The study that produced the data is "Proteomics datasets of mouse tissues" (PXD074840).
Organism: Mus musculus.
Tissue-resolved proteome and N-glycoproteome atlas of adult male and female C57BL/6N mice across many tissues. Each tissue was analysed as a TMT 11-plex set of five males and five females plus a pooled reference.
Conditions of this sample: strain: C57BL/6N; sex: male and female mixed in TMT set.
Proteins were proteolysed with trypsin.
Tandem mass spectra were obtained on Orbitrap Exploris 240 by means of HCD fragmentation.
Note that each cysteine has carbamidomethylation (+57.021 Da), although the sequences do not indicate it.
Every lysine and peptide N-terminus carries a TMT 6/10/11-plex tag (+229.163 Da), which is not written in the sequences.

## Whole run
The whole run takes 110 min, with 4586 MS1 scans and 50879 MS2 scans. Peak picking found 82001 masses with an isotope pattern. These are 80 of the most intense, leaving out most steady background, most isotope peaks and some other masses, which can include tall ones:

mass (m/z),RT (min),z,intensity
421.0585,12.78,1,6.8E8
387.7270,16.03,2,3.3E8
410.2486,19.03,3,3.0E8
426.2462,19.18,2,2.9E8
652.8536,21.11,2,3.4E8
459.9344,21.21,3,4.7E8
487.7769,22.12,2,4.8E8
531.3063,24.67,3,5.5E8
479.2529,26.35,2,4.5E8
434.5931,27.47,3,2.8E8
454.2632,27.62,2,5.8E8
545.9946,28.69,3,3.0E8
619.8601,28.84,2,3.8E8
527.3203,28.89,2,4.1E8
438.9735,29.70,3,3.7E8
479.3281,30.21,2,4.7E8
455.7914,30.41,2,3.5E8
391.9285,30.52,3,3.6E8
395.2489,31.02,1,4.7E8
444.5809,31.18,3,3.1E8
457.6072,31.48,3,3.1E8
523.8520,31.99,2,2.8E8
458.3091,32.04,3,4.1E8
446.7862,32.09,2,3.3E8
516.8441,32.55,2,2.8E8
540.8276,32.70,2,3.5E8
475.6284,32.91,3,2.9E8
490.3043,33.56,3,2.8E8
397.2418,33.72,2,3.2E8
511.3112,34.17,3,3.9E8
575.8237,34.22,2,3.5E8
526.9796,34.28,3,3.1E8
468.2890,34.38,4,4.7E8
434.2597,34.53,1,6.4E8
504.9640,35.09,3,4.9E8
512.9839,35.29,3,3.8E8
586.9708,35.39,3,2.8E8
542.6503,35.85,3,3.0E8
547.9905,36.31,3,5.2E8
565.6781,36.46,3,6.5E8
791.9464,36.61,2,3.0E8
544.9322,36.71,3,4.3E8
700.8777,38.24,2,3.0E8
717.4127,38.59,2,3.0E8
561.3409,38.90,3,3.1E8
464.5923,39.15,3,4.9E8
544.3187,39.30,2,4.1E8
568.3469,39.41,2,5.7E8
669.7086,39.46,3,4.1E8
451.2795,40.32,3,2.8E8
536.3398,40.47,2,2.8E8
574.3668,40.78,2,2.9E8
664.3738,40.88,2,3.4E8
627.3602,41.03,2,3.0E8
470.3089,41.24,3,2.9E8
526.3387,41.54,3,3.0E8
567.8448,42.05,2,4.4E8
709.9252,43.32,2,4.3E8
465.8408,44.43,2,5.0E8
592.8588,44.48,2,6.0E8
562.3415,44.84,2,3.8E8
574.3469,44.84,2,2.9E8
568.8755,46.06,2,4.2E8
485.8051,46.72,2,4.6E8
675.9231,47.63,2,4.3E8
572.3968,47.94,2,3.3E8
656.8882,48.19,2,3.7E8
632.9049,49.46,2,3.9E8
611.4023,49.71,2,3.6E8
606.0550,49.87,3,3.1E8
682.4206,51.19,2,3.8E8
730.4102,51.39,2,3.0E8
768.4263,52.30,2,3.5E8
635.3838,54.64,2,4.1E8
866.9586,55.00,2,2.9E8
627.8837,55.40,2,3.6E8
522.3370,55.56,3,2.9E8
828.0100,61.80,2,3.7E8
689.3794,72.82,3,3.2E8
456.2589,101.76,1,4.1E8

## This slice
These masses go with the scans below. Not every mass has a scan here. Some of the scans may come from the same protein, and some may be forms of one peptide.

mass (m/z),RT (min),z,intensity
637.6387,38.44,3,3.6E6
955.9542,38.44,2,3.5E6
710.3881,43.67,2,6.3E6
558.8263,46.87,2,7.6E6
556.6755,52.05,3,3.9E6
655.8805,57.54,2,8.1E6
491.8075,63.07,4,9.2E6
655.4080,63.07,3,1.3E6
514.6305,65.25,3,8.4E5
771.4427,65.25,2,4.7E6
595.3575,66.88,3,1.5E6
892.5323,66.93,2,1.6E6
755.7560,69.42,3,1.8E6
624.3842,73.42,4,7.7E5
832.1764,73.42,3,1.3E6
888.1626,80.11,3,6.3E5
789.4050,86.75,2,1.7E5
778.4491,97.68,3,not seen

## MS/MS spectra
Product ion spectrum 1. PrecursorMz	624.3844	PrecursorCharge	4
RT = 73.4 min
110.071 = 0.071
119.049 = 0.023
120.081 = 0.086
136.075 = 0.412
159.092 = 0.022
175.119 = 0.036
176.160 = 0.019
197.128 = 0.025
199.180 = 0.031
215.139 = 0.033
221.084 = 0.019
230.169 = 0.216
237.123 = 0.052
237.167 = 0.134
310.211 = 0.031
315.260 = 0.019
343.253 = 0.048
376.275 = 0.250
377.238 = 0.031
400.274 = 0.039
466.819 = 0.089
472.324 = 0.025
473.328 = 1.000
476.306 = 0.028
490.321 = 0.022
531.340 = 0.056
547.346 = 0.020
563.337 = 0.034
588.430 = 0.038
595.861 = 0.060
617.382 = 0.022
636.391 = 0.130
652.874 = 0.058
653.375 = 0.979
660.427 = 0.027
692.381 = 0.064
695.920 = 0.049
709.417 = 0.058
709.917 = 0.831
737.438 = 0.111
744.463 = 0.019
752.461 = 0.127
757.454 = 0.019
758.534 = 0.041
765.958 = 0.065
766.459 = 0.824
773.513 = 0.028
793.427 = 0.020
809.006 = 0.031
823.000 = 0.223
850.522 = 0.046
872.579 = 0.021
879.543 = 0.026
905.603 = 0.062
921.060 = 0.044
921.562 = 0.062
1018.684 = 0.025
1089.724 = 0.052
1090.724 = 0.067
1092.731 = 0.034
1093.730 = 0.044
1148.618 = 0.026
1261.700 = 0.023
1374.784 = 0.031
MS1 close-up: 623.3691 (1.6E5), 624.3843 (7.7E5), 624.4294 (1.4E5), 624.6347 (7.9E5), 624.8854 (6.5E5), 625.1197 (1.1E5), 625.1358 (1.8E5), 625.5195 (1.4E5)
Fragment annotation:
imm. F 120.08
imm. Y 136.08
LT-H2O internal 197.13
LT internal 215.14
cleaved tag 230.17
y(2)++ 237.17
y(1) 376.28
b(1) 377.24
b(4)++ 466.82
y(2) 473.33
b(2) 476.31
b(5)++ 531.34
b(6)++ 595.86
y(3) 636.39
b(7)++ 653.38
b(8)++ 709.92
y(4) 737.44
b(9)-H2O++ 757.45
b(9)++ 766.46
b(10)++ 823.00
y(5) 850.52
b(11)++ 879.54
b(12)-H2O++ 921.06
b(12)-H2O++ isotope 921.56
Best candidate: FVVKEEDLLILTYPK
Reliability: 0.99
Other contenders: none found

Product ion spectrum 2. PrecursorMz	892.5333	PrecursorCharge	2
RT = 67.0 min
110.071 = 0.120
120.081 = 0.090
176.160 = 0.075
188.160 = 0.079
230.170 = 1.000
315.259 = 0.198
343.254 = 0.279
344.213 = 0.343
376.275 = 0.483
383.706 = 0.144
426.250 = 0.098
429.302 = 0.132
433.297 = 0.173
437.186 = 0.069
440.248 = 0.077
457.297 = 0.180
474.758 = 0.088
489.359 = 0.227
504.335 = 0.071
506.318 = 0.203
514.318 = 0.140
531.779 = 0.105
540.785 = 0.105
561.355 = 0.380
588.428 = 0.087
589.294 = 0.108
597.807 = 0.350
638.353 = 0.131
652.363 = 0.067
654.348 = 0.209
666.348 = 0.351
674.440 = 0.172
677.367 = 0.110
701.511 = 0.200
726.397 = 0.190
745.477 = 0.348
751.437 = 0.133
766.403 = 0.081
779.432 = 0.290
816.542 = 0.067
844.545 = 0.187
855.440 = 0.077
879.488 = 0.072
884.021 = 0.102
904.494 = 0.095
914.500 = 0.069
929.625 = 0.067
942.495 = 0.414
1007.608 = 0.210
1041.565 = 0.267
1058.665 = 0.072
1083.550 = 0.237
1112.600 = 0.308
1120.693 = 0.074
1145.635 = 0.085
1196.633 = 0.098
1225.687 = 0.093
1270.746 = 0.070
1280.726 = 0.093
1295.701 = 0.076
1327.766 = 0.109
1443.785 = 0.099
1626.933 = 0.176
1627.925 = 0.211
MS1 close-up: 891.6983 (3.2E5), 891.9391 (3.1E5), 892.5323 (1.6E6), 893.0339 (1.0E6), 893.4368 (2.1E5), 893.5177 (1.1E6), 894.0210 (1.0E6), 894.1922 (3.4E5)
Fragment annotation:
cleaved tag 230.17
b(1) 344.21
y(1) 376.28
a(2) 429.30
b(2) 457.30
y(2) 489.36
b(3) 514.32
y(3) 588.43
y(4) 701.51
b(5) 726.40
y(5) 816.54
b(6) 855.44
p-NH3++ 884.02
y(6) 929.63
y(7) 1058.67
b(8) 1083.55
b(9) 1196.63
y(9) 1270.75
b(10) 1295.70
y(10) 1327.77
Best candidate: NLGPDELDLVLK
Reliability: 0.99
Other contenders: none found
Probable second peptide in the scan: LYCIYVAIGQK/2 at m/z 893.52, with y(2) 504.34, b(2) 506.32, y(3) 561.36, b(3) 666.35, y(4) 674.44, y(5) 745.48, b(4) 779.43, y(6) 844.55, b(5) 942.50, y(7) 1007.61, b(6) 1041.57, b(7) 1112.60, y(8) 1120.69, b(8) 1225.69, y(9) 1280.73, y(10) 1443.79

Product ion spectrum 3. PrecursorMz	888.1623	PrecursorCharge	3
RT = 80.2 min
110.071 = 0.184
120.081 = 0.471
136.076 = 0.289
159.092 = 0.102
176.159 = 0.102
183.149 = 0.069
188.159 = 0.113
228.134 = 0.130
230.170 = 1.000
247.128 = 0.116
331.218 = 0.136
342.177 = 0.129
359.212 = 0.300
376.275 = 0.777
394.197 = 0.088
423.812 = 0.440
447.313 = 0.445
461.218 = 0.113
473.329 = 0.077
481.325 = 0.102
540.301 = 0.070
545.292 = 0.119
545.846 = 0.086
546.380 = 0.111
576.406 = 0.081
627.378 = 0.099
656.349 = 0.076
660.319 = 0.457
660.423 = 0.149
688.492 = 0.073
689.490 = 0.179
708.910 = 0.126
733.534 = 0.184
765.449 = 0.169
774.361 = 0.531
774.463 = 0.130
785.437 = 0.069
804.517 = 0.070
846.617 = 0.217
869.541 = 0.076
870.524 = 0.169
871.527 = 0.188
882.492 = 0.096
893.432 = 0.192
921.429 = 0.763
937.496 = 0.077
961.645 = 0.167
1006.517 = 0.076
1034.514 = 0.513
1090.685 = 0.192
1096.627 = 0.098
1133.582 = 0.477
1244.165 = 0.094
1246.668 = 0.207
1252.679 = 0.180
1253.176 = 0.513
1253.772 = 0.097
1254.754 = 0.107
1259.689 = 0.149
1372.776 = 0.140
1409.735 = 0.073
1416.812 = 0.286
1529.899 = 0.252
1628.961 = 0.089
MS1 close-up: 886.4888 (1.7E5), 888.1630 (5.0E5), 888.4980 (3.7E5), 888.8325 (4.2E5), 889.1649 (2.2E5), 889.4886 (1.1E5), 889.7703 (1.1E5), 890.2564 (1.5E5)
Fragment annotation:
imm. F 120.08
imm. Y 136.08
imm. W 159.09
cleaved tag 230.17
a(1) 331.22
b(1) 359.21
y(1) 376.28
y(3)++ 423.81
y(4)++ 481.33
b(2) 545.29
y(5)++ 545.85
y(6)++ 627.38
b(3) 660.32
y(7)++ 708.91
y(2) 733.53
y(8)++ 765.45
b(4) 774.36
y(3) 846.62
y(10)++ 871.53
p-NH3+++ 882.49
a(5) 893.43
b(5) 921.43
y(4) 961.65
a(6) 1006.52
b(6) 1034.51
y(5) 1090.69
b(7) 1133.58
b(8) 1246.67
b(9) 1409.74
y(7) 1416.81
y(8) 1529.90
y(9) 1628.96
Best candidate: EWDNFLVLYYEDIKK
Reliability: 0.75
Other contenders: EWDNFLVLYYEDLKK, probability 0.25
Mass alone cannot separate the I and L versions.

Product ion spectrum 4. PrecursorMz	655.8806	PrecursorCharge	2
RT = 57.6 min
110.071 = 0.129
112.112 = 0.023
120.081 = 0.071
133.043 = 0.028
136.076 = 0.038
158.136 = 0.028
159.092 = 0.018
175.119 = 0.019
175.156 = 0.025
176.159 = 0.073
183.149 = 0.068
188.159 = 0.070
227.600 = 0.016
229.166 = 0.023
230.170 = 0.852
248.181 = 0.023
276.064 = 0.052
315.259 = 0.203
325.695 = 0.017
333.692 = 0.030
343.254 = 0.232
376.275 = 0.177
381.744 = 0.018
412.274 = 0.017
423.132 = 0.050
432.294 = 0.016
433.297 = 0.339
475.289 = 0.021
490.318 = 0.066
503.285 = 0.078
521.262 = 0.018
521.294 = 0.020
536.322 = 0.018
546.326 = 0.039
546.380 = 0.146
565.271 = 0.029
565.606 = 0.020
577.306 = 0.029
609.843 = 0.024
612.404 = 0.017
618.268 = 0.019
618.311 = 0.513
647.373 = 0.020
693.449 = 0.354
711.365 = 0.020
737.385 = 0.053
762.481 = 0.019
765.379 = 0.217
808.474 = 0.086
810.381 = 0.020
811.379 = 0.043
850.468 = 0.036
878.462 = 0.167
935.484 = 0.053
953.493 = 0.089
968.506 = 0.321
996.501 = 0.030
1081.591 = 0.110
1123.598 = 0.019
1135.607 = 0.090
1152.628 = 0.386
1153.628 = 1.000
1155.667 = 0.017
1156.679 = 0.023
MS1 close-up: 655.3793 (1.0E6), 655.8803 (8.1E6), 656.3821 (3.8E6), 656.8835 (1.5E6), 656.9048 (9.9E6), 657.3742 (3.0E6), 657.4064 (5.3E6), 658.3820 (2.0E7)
Fragment annotation:
imm. F 120.08
imm. C(cam) 133.04
cleaved tag 230.17
CD internal 276.06
a(1) 315.26
b(1) 343.25
y(1) 376.28
CDF internal 423.13
y(2) 433.30
a(2) 475.29
b(2) 503.29
y(3) 546.38
b(3) 618.31
p-NH3++ 647.37
y(4) 693.45
a(4) 737.39
b(4) 765.38
y(5) 808.47
a(5) 850.47
b(5) 878.46
b(6) 935.48
y(6) 968.51
Best candidate: ICDFLGK
Reliability: 0.99
Other contenders: none found

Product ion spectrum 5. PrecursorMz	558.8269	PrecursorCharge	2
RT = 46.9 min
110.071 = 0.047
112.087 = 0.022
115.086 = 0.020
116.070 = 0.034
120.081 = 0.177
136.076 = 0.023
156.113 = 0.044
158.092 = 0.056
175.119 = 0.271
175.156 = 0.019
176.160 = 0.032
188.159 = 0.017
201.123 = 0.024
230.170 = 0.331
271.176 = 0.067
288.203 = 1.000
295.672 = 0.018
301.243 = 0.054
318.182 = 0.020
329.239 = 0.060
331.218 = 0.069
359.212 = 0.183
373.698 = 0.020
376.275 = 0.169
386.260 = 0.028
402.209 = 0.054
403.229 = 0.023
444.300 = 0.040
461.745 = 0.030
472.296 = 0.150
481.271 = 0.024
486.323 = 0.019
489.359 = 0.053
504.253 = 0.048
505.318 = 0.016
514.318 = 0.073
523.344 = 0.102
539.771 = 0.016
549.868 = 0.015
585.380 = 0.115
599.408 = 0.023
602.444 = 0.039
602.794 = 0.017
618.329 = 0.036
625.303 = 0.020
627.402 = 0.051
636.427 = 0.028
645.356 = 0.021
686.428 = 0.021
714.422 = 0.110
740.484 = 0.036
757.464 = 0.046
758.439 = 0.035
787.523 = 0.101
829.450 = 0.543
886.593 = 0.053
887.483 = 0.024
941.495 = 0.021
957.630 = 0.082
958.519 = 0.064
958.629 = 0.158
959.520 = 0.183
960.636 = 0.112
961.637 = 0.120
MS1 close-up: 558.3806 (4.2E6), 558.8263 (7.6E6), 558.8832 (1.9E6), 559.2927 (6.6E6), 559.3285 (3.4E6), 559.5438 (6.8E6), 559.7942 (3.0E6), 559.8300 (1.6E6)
Fragment annotation:
imm. R-NH3 112.09
y(1)-NH3 158.09
y(1) 175.12
cleaved tag 230.17
y(2)-NH3 271.18
y(2) 288.20
a(1) 331.22
b(1) 359.21
y(3) 403.23
a(2) 444.30
b(2) 472.30
b(3) 585.38
y(5) 645.36
a(4) 686.43
b(4) 714.42
y(6) 758.44
b(5) 829.45
Best candidate: EILEDIR
Reliability: 0.75
Other contenders: none found

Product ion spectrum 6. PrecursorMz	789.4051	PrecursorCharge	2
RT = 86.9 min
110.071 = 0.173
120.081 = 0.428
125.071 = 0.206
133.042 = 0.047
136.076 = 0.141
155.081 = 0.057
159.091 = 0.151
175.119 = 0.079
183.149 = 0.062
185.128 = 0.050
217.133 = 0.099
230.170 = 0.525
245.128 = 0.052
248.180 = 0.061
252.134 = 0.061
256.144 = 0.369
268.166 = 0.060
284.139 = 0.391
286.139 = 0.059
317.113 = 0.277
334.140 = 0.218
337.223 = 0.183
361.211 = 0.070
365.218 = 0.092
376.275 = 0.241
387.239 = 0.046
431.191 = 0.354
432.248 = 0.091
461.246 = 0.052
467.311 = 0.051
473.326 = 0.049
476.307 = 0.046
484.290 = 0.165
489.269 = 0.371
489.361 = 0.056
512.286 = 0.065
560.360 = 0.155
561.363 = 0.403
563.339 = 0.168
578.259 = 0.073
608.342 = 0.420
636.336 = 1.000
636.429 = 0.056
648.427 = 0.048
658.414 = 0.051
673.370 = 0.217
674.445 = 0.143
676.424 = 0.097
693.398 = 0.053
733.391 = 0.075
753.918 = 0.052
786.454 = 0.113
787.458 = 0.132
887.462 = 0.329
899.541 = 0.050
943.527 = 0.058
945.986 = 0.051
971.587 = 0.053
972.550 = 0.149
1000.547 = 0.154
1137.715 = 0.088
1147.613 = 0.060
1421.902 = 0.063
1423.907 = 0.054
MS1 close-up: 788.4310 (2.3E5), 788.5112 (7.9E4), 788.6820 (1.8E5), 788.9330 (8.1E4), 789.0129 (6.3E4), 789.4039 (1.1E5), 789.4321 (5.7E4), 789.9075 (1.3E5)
Fragment annotation:
imm. F 120.08
imm. W 159.09
cleaved tag 230.17
PPG internal 252.13
PGI internal 268.17
y(2) 334.14
b(1) 361.21
PPGI internal 365.22
y(3) 431.19
b(2) 432.25
b(3) 489.27
PPGIF internal 512.29
y(4) 578.26
a(4) 608.34
b(4) 636.34
b(5) 733.39
b(7) 887.46
a(8) 972.55
b(8) 1000.55
b(9) 1147.61
Best candidate: MAGFPPGIFPWE
Reliability: 0.99
Other contenders: none found

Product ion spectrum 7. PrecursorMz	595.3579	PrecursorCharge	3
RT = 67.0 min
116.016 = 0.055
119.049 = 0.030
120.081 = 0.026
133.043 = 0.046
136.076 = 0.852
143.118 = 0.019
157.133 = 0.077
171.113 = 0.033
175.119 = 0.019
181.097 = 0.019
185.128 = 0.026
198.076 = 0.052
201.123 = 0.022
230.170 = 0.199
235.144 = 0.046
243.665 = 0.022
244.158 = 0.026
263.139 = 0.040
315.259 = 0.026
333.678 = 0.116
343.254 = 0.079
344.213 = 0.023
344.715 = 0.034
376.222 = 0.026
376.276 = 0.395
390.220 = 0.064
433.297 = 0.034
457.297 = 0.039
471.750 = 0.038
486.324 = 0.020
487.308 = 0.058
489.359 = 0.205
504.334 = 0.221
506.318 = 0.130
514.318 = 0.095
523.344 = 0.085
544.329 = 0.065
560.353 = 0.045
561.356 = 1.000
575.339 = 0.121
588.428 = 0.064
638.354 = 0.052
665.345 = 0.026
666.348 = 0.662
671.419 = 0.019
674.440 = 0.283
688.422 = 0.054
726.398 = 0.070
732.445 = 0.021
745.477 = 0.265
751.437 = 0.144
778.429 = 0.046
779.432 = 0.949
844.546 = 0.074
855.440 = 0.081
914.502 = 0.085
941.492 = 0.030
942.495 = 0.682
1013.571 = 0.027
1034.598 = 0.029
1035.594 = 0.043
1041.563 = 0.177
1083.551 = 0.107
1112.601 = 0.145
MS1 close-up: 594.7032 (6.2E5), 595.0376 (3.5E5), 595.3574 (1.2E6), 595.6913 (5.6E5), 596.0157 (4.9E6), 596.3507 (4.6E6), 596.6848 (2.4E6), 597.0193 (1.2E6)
Same neutral mass as scan 2, at another charge and at about the same time. Recurring here: scan 2's b(2), b(3), b(5), b(6), b(8), y(1), y(2) and y(3).
Fragment annotation:
cleaved tag 230.17
b(1) 344.21
y(1) 376.28
b(2) 457.30
a(3) 486.32
y(2) 489.36
b(3) 514.32
y(3) 588.43
b(5) 726.40
b(6) 855.44
b(8) 1083.55
Best candidate: NLGPDELDLVLK
Reliability: 0.90
Other contenders: none found

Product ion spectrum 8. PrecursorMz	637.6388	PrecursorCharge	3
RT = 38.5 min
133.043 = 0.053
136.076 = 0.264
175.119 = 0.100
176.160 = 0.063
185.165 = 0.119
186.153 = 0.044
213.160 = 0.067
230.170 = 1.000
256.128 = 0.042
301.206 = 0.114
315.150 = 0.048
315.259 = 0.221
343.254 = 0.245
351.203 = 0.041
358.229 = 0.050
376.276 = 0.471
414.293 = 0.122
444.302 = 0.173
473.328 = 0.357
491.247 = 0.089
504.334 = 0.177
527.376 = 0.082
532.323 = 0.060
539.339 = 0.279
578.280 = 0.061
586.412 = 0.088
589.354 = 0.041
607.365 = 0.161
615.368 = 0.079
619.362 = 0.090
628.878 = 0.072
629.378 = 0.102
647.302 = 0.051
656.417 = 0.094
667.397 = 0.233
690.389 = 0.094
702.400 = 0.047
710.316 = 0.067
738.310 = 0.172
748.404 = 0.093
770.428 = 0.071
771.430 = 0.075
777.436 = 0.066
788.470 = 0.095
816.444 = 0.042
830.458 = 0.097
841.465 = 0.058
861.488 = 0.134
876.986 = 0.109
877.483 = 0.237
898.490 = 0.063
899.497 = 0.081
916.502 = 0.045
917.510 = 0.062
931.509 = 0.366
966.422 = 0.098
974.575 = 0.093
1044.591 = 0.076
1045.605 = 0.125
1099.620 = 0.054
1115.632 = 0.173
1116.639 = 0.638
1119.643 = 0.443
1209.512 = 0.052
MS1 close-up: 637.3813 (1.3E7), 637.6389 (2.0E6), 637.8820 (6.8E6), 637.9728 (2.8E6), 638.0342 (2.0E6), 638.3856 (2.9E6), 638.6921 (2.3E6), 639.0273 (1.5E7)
Fragment annotation:
imm. C(cam) 133.04
imm. Y 136.08
cleaved tag 230.17
y(1) 376.28
b(2) 491.25
y(2) 539.34
b(3) 578.28
y(3) 702.40
a(4) 710.32
b(4) 738.31
y(4) 816.44
b(6) 966.42
b(8) 1209.51
Best candidate: TCSCLDENYYK
Reliability: 0.99
Other contenders: none found

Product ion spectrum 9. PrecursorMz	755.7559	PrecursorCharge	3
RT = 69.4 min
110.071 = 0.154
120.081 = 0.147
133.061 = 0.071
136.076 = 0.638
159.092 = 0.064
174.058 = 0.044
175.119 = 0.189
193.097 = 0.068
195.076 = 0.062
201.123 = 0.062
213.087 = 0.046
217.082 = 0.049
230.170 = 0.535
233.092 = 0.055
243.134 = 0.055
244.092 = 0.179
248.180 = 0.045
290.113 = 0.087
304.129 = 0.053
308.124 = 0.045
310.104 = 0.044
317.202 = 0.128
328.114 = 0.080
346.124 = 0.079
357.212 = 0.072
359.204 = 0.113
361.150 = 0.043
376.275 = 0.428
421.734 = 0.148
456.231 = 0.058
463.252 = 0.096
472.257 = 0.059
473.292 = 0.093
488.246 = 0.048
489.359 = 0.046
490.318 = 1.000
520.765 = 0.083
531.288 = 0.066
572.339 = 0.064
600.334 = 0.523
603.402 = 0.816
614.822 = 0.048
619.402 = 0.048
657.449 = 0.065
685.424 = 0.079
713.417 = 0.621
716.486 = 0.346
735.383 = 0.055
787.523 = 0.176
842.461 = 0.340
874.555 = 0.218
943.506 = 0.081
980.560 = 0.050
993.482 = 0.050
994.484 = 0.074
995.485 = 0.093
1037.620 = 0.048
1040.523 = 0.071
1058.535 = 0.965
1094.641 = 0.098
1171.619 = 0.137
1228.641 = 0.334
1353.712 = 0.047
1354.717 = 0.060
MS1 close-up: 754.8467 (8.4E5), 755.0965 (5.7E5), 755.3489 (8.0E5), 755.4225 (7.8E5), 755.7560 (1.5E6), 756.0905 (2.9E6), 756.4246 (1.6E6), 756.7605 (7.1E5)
Fragment annotation:
imm. Y 136.08
imm. W 159.09
TD internal 217.08
cleaved tag 230.17
IE internal 243.13
GYS-H2O internal 290.11
GYS internal 308.12
b(1) 317.20
ETD-H2O internal 328.11
ETD internal 346.12
y(1) 376.28
y(2)-NH3 473.29
y(2) 490.32
a(3) 572.34
b(3) 600.33
y(3) 603.40
a(4) 685.42
b(4) 713.42
y(4) 716.49
y(5) 787.52
b(5) 842.46
y(6) 874.56
b(6) 943.51
y(7) 1037.62
b(7)-H2O 1040.52
b(7) 1058.54
y(8) 1094.64
b(8) 1171.62
b(9) 1228.64
Best candidate: SPWIETDIGYSALINK
Reliability: 0.99
Other contenders: none found

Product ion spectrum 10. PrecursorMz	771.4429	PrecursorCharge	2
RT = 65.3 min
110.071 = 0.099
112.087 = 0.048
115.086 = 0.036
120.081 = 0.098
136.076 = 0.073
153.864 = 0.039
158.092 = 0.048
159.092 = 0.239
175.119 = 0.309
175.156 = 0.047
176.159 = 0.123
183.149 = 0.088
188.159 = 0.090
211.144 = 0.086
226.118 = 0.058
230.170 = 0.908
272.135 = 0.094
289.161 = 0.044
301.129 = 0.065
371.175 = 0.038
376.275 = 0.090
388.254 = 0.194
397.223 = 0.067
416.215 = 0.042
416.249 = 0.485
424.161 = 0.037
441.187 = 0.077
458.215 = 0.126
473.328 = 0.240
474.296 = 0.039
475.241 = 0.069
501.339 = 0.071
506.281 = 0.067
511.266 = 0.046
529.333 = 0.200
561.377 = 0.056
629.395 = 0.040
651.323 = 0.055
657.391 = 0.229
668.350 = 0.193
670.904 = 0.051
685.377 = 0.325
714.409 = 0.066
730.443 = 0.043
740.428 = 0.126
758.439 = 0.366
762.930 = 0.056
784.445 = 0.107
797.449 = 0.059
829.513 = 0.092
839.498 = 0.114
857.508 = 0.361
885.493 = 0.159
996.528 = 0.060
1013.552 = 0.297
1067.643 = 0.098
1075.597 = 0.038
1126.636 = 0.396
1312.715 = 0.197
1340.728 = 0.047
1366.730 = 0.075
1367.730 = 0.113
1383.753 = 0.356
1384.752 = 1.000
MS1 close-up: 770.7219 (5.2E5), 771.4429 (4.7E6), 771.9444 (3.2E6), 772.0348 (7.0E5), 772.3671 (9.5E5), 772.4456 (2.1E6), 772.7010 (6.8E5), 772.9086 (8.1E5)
Fragment annotation:
imm. R-NH3 112.09
y(1)-NH3 158.09
imm. W 159.09
y(1) 175.12
PI-CO internal 183.15
PI internal 211.14
cleaved tag 230.17
y(2)-NH3 272.14
y(2) 289.16
WN internal 301.13
a(1) 388.25
PIW internal 397.22
b(1) 416.25
y(3)-NH3 458.22
y(3) 475.24
a(2) 501.34
PIWN internal 511.27
b(2) 529.33
a(3) 629.40
b(3) 657.39
y(5)-NH3 668.35
y(5) 685.38
a(4) 730.44
b(4)-H2O 740.43
b(4) 758.44
p-NH3++ 762.93
y(6) 784.45
a(5) 829.51
b(5)-H2O 839.50
b(5) 857.51
y(7) 885.49
y(8)-NH3 996.53
y(8) 1013.55
b(7) 1067.64
y(9) 1126.64
Best candidate: WIQTVPIWNR
Reliability: 0.99
Other contenders: none found

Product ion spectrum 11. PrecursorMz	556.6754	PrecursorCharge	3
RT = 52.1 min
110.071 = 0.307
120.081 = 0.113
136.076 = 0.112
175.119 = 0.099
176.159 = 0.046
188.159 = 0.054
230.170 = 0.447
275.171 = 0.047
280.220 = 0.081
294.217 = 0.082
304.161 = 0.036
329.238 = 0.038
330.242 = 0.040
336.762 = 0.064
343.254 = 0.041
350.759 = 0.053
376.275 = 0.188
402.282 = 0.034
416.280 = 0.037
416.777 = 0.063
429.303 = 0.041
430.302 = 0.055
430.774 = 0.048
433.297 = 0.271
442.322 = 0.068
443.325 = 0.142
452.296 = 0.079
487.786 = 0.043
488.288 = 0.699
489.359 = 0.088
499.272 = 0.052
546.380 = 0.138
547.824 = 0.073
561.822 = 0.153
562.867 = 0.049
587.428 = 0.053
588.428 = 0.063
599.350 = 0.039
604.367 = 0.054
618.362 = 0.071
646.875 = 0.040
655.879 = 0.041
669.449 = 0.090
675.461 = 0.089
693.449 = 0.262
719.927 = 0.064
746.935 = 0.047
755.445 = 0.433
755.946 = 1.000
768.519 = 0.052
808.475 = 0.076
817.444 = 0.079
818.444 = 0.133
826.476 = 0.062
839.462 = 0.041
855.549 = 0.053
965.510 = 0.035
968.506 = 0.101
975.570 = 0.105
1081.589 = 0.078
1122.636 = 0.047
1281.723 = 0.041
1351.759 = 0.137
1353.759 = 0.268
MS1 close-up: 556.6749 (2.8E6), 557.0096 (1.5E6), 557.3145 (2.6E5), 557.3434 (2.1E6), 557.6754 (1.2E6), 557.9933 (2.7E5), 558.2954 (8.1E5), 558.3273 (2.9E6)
Compared with scan 4, the neutral mass is about 357.26 Da heavier. Recurring here: that scan's y(1), y(2), y(3), y(4), y(5) and y(6). Shifted by that mass: that scan's b(3) to 975.57 (b(4) here), b(4) to 1122.64 (b(5) here).
Fragment annotation:
imm. F 120.08
cleaved tag 230.17
b(1)++ 294.22
b(2)++ 350.76
y(1) 376.28
b(3)++ 430.77
y(2) 433.30
b(4)++ 488.29
y(3) 546.38
b(5)++ 561.82
b(1) 587.43
b(6)++ 618.36
b(7)++ 646.88
y(4) 693.45
y(5) 808.48
y(6) 968.51
b(4) 975.57
y(7) 1081.59
b(5) 1122.64
Best candidate: KICDFLGK
Reliability: 0.99
Other contenders: none found

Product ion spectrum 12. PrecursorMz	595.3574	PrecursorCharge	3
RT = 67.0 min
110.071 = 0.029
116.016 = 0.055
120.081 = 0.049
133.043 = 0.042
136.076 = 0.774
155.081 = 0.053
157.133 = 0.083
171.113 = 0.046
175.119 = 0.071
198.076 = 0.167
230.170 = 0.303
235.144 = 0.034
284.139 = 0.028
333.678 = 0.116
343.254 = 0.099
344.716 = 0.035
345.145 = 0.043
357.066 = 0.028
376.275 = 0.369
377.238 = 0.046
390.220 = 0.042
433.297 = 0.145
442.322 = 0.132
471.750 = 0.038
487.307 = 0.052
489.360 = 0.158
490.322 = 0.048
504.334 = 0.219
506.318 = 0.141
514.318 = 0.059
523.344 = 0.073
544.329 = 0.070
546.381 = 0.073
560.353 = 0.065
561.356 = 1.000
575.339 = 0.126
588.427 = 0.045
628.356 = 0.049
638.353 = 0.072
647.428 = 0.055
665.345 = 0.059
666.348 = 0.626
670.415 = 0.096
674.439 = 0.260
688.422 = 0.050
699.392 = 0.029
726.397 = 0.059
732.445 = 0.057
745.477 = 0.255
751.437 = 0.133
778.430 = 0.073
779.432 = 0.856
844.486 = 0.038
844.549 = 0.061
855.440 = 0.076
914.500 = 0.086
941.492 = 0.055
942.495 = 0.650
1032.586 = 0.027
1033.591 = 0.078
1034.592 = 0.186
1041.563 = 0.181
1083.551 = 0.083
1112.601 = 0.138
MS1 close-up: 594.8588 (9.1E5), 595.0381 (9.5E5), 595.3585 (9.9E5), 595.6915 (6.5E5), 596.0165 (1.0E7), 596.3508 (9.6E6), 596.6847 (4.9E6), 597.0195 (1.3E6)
The same precursor as scan 7 and at about the same time. Recurring here: that scan's b(3), b(5), b(6), b(8), y(1), y(2) and y(3).
Fragment annotation:
cleaved tag 230.17
y(1) 376.28
y(2) 489.36
b(3) 514.32
y(3) 588.43
b(5) 726.40
b(6) 855.44
b(8) 1083.55
Best candidate: NLGPDELDLVLK
Reliability: 0.90
Other contenders: none found

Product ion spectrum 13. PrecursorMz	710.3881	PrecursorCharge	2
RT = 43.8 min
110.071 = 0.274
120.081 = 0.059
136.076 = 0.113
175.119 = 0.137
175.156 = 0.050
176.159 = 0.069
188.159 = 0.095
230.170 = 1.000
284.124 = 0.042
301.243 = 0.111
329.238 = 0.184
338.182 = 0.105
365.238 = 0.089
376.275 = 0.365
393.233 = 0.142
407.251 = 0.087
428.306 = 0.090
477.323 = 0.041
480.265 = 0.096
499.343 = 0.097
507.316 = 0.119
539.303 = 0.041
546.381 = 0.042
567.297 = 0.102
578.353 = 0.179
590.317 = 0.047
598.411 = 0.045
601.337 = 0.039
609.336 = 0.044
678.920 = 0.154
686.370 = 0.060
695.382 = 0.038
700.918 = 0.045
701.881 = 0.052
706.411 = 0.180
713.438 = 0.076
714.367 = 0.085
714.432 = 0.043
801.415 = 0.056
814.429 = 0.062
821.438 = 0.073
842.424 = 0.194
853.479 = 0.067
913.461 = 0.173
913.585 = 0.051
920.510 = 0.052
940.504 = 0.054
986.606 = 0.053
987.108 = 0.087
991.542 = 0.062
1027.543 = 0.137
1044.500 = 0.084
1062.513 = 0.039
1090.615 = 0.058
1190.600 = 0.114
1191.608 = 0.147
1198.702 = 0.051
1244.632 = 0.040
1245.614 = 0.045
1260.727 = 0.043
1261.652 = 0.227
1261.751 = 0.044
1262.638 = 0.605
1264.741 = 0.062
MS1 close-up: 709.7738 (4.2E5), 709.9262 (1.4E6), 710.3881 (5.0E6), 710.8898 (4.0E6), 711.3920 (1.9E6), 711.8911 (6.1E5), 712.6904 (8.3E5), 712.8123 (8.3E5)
Fragment annotation:
imm. F 120.08
imm. Y 136.08
cleaved tag 230.17
a(1) 365.24
y(1) 376.28
b(1) 393.23
b(2) 480.27
y(2) 507.32
a(3) 539.30
b(3) 567.30
y(3) 578.35
a(4) 686.37
p-NH3++ 701.88
y(4) 706.41
b(4) 714.37
a(5) 814.43
b(5) 842.42
y(5) 853.48
b(6) 913.46
y(6) 940.50
y(7) 1027.54
b(7) 1044.50
Best candidate: YSSFQAMK
Reliability: 0.99
Other contenders: none found
Probable second peptide in the scan: VVAVDCGIK/2 at m/z 709.93, with b(2) 428.31, b(3) 499.34, y(3) 546.38, b(4) 598.41, b(5) 713.44, y(5) 821.44, y(6) 920.51, y(7) 991.54, y(8) 1090.62

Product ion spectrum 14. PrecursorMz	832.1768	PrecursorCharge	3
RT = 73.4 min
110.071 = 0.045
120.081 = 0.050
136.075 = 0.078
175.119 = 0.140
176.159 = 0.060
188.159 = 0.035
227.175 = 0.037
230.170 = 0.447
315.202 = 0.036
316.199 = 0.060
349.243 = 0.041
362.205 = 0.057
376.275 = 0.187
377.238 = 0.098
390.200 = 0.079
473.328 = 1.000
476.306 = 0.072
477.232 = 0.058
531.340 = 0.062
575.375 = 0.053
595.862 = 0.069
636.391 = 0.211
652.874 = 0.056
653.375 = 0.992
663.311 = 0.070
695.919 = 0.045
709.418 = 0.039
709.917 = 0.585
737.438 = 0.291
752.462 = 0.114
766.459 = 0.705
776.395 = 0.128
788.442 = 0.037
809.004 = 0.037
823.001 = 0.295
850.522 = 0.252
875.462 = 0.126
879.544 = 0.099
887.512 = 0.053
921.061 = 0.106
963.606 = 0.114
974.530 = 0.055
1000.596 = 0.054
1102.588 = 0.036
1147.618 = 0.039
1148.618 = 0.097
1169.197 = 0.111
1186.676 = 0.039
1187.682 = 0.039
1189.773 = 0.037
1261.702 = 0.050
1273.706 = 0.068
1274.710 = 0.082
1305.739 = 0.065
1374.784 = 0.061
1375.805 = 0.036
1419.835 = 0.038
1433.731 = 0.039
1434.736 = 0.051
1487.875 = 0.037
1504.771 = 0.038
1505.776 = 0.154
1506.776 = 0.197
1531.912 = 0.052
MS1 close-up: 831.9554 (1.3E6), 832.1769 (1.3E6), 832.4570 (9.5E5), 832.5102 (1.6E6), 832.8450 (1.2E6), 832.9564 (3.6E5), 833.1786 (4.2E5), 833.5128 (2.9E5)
Same neutral mass as scan 1, at another charge and at about the same time. Shared peaks include scan 1's b(9)++, b(10)++, b(11)++, y(1), y(2), y(3), y(4) and y(5).
Fragment annotation:
imm. F 120.08
imm. Y 136.08
LL internal 227.18
cleaved tag 230.17
a(1) 349.24
y(1) 376.28
b(1) 377.24
y(2) 473.33
b(2) 476.31
b(5)++ 531.34
b(3) 575.38
b(6)++ 595.86
y(3) 636.39
b(7)++ 653.38
b(8)++ 709.92
y(4) 737.44
b(9)++ 766.46
b(10)++ 823.00
y(5) 850.52
b(11)++ 879.54
b(12)-H2O++ 921.06
y(6) 963.61
y(8) 1189.77
b(7) 1305.74
b(9) 1531.91
Best candidate: FVVKEEDLLILTYPK
Reliability: 0.99
Other contenders: none found

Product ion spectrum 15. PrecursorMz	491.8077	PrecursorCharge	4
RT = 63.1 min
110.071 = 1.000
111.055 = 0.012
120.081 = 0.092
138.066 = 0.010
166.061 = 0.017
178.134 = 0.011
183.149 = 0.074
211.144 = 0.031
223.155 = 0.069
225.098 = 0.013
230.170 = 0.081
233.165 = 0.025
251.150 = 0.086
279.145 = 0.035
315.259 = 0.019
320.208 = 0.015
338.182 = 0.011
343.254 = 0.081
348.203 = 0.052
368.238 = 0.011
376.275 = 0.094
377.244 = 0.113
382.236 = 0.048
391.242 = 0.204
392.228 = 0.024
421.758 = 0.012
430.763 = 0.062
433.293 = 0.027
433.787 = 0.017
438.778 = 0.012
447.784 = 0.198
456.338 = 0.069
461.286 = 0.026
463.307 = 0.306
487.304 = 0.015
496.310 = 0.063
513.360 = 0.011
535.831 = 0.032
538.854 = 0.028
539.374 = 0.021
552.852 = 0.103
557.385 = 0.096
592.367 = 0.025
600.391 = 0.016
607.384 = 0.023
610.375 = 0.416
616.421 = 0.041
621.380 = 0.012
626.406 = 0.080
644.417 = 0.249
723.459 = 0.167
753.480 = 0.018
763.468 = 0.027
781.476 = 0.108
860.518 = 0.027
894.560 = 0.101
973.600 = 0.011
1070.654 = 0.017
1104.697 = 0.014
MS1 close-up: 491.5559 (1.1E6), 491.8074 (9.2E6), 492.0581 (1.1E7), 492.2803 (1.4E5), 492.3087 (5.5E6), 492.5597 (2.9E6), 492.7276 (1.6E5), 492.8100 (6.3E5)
Fragment annotation:
imm. H 110.07
imm. F 120.08
LP-CO internal 183.15
LP internal 211.14
y(2)-H2O++ 223.16
SH internal 225.10
cleaved tag 230.17
HL internal 251.15
a(1) 315.26
SHL internal 338.18
b(1) 343.25
HLP internal 348.20
y(1) 376.28
b(5)-H2O++ 382.24
b(5)++ 391.24
y(5)-H2O++ 421.76
y(5)++ 430.76
b(6)-H2O++ 438.78
b(6)++ 447.78
b(2) 456.34
HLPI internal 461.29
y(2) 463.31
y(6)++ 487.30
b(7)++ 496.31
y(7)++ 535.83
b(3)-H2O 539.37
b(8)++ 552.85
b(3) 557.39
y(8)++ 592.37
y(3) 610.38
a(4) 616.42
b(9)++ 621.38
b(4)-H2O 626.41
b(4) 644.42
y(4) 723.46
a(5) 753.48
b(5)-H2O 763.47
b(5) 781.48
y(5) 860.52
b(6) 894.56
y(6) 973.60
y(7) 1070.65
b(8) 1104.70
Best candidate: LITSHLPIHLFSK
Reliability: 0.99
Other contenders: none found

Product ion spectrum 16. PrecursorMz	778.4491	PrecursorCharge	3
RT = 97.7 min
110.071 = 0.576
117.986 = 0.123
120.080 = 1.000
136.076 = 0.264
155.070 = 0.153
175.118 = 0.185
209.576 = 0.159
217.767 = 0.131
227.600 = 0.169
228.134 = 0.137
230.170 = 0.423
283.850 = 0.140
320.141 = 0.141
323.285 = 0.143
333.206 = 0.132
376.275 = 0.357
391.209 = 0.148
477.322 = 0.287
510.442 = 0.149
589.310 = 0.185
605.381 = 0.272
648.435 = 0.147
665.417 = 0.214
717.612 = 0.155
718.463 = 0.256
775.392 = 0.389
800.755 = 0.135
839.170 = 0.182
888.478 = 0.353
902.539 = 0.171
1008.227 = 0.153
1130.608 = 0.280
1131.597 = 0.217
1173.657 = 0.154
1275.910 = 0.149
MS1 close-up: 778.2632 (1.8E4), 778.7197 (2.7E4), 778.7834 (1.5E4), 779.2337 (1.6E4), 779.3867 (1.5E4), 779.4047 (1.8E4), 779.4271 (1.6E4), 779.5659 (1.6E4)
Fragment annotation:
cleaved tag 230.17
y(1) 376.28
y(2) 477.32
b(4) 589.31
y(3) 605.38
y(4) 718.46
b(5) 775.39
b(6) 888.48
b(8) 1130.61
Best candidate: SGTNWLIEIVCLIQTK
Reliability: 0.99
Other contenders: none found

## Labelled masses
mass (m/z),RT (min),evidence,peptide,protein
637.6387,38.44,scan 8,TCSCLDENYYK,Hgd
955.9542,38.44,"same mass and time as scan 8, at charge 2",TCSCLDENYYK,Hgd
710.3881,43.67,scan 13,YSSFQAMK,Sult2a1 (or a close relative)
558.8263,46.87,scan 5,EILEDIR (uncertain),"Sult2a1 (or a close relative), if the peptide is right"
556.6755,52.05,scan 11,KICDFLGK,Sult2a1 (or a close relative)
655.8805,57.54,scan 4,ICDFLGK,Sult2a1 (or a close relative)
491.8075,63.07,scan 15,LITSHLPIHLFSK,Sult2a1 (or a close relative)
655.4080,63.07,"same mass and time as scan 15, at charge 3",LITSHLPIHLFSK,Sult2a1 (or a close relative)
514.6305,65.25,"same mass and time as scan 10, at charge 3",WIQTVPIWNR,Sult2a1
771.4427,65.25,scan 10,WIQTVPIWNR,Sult2a1
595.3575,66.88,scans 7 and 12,NLGPDELDLVLK,Sult2a1 (or a close relative)
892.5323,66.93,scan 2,NLGPDELDLVLK,Sult2a1 (or a close relative)
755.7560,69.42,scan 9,SPWIETDIGYSALINK,Sult2a1
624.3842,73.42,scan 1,FVVKEEDLLILTYPK,Sult2a1 (or a close relative)
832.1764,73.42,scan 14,FVVKEEDLLILTYPK,Sult2a1 (or a close relative)
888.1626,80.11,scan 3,EWDNFLVLYYEDIKK (I or L uncertain),Sult2a1
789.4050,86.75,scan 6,MAGFPPGIFPWE,Sult2a1
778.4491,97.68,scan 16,SGTNWLIEIVCLIQTK,Sult2a1 (or a close relative)

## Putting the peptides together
- Scans 1, 2, 3, 4, 6, 7, 9, 10, 11, 12, 13, 14, 15 and 16: 11 peptides of Sulfotransferase 2A1 (Sult2a1, P52843). These scans cover residues 30-60, 65-90, 95-107, 175-189, 197-224 and 274-285 of its 285 residues. 7 of the peptides could also come from a close relative. Scan 5 may belong here too.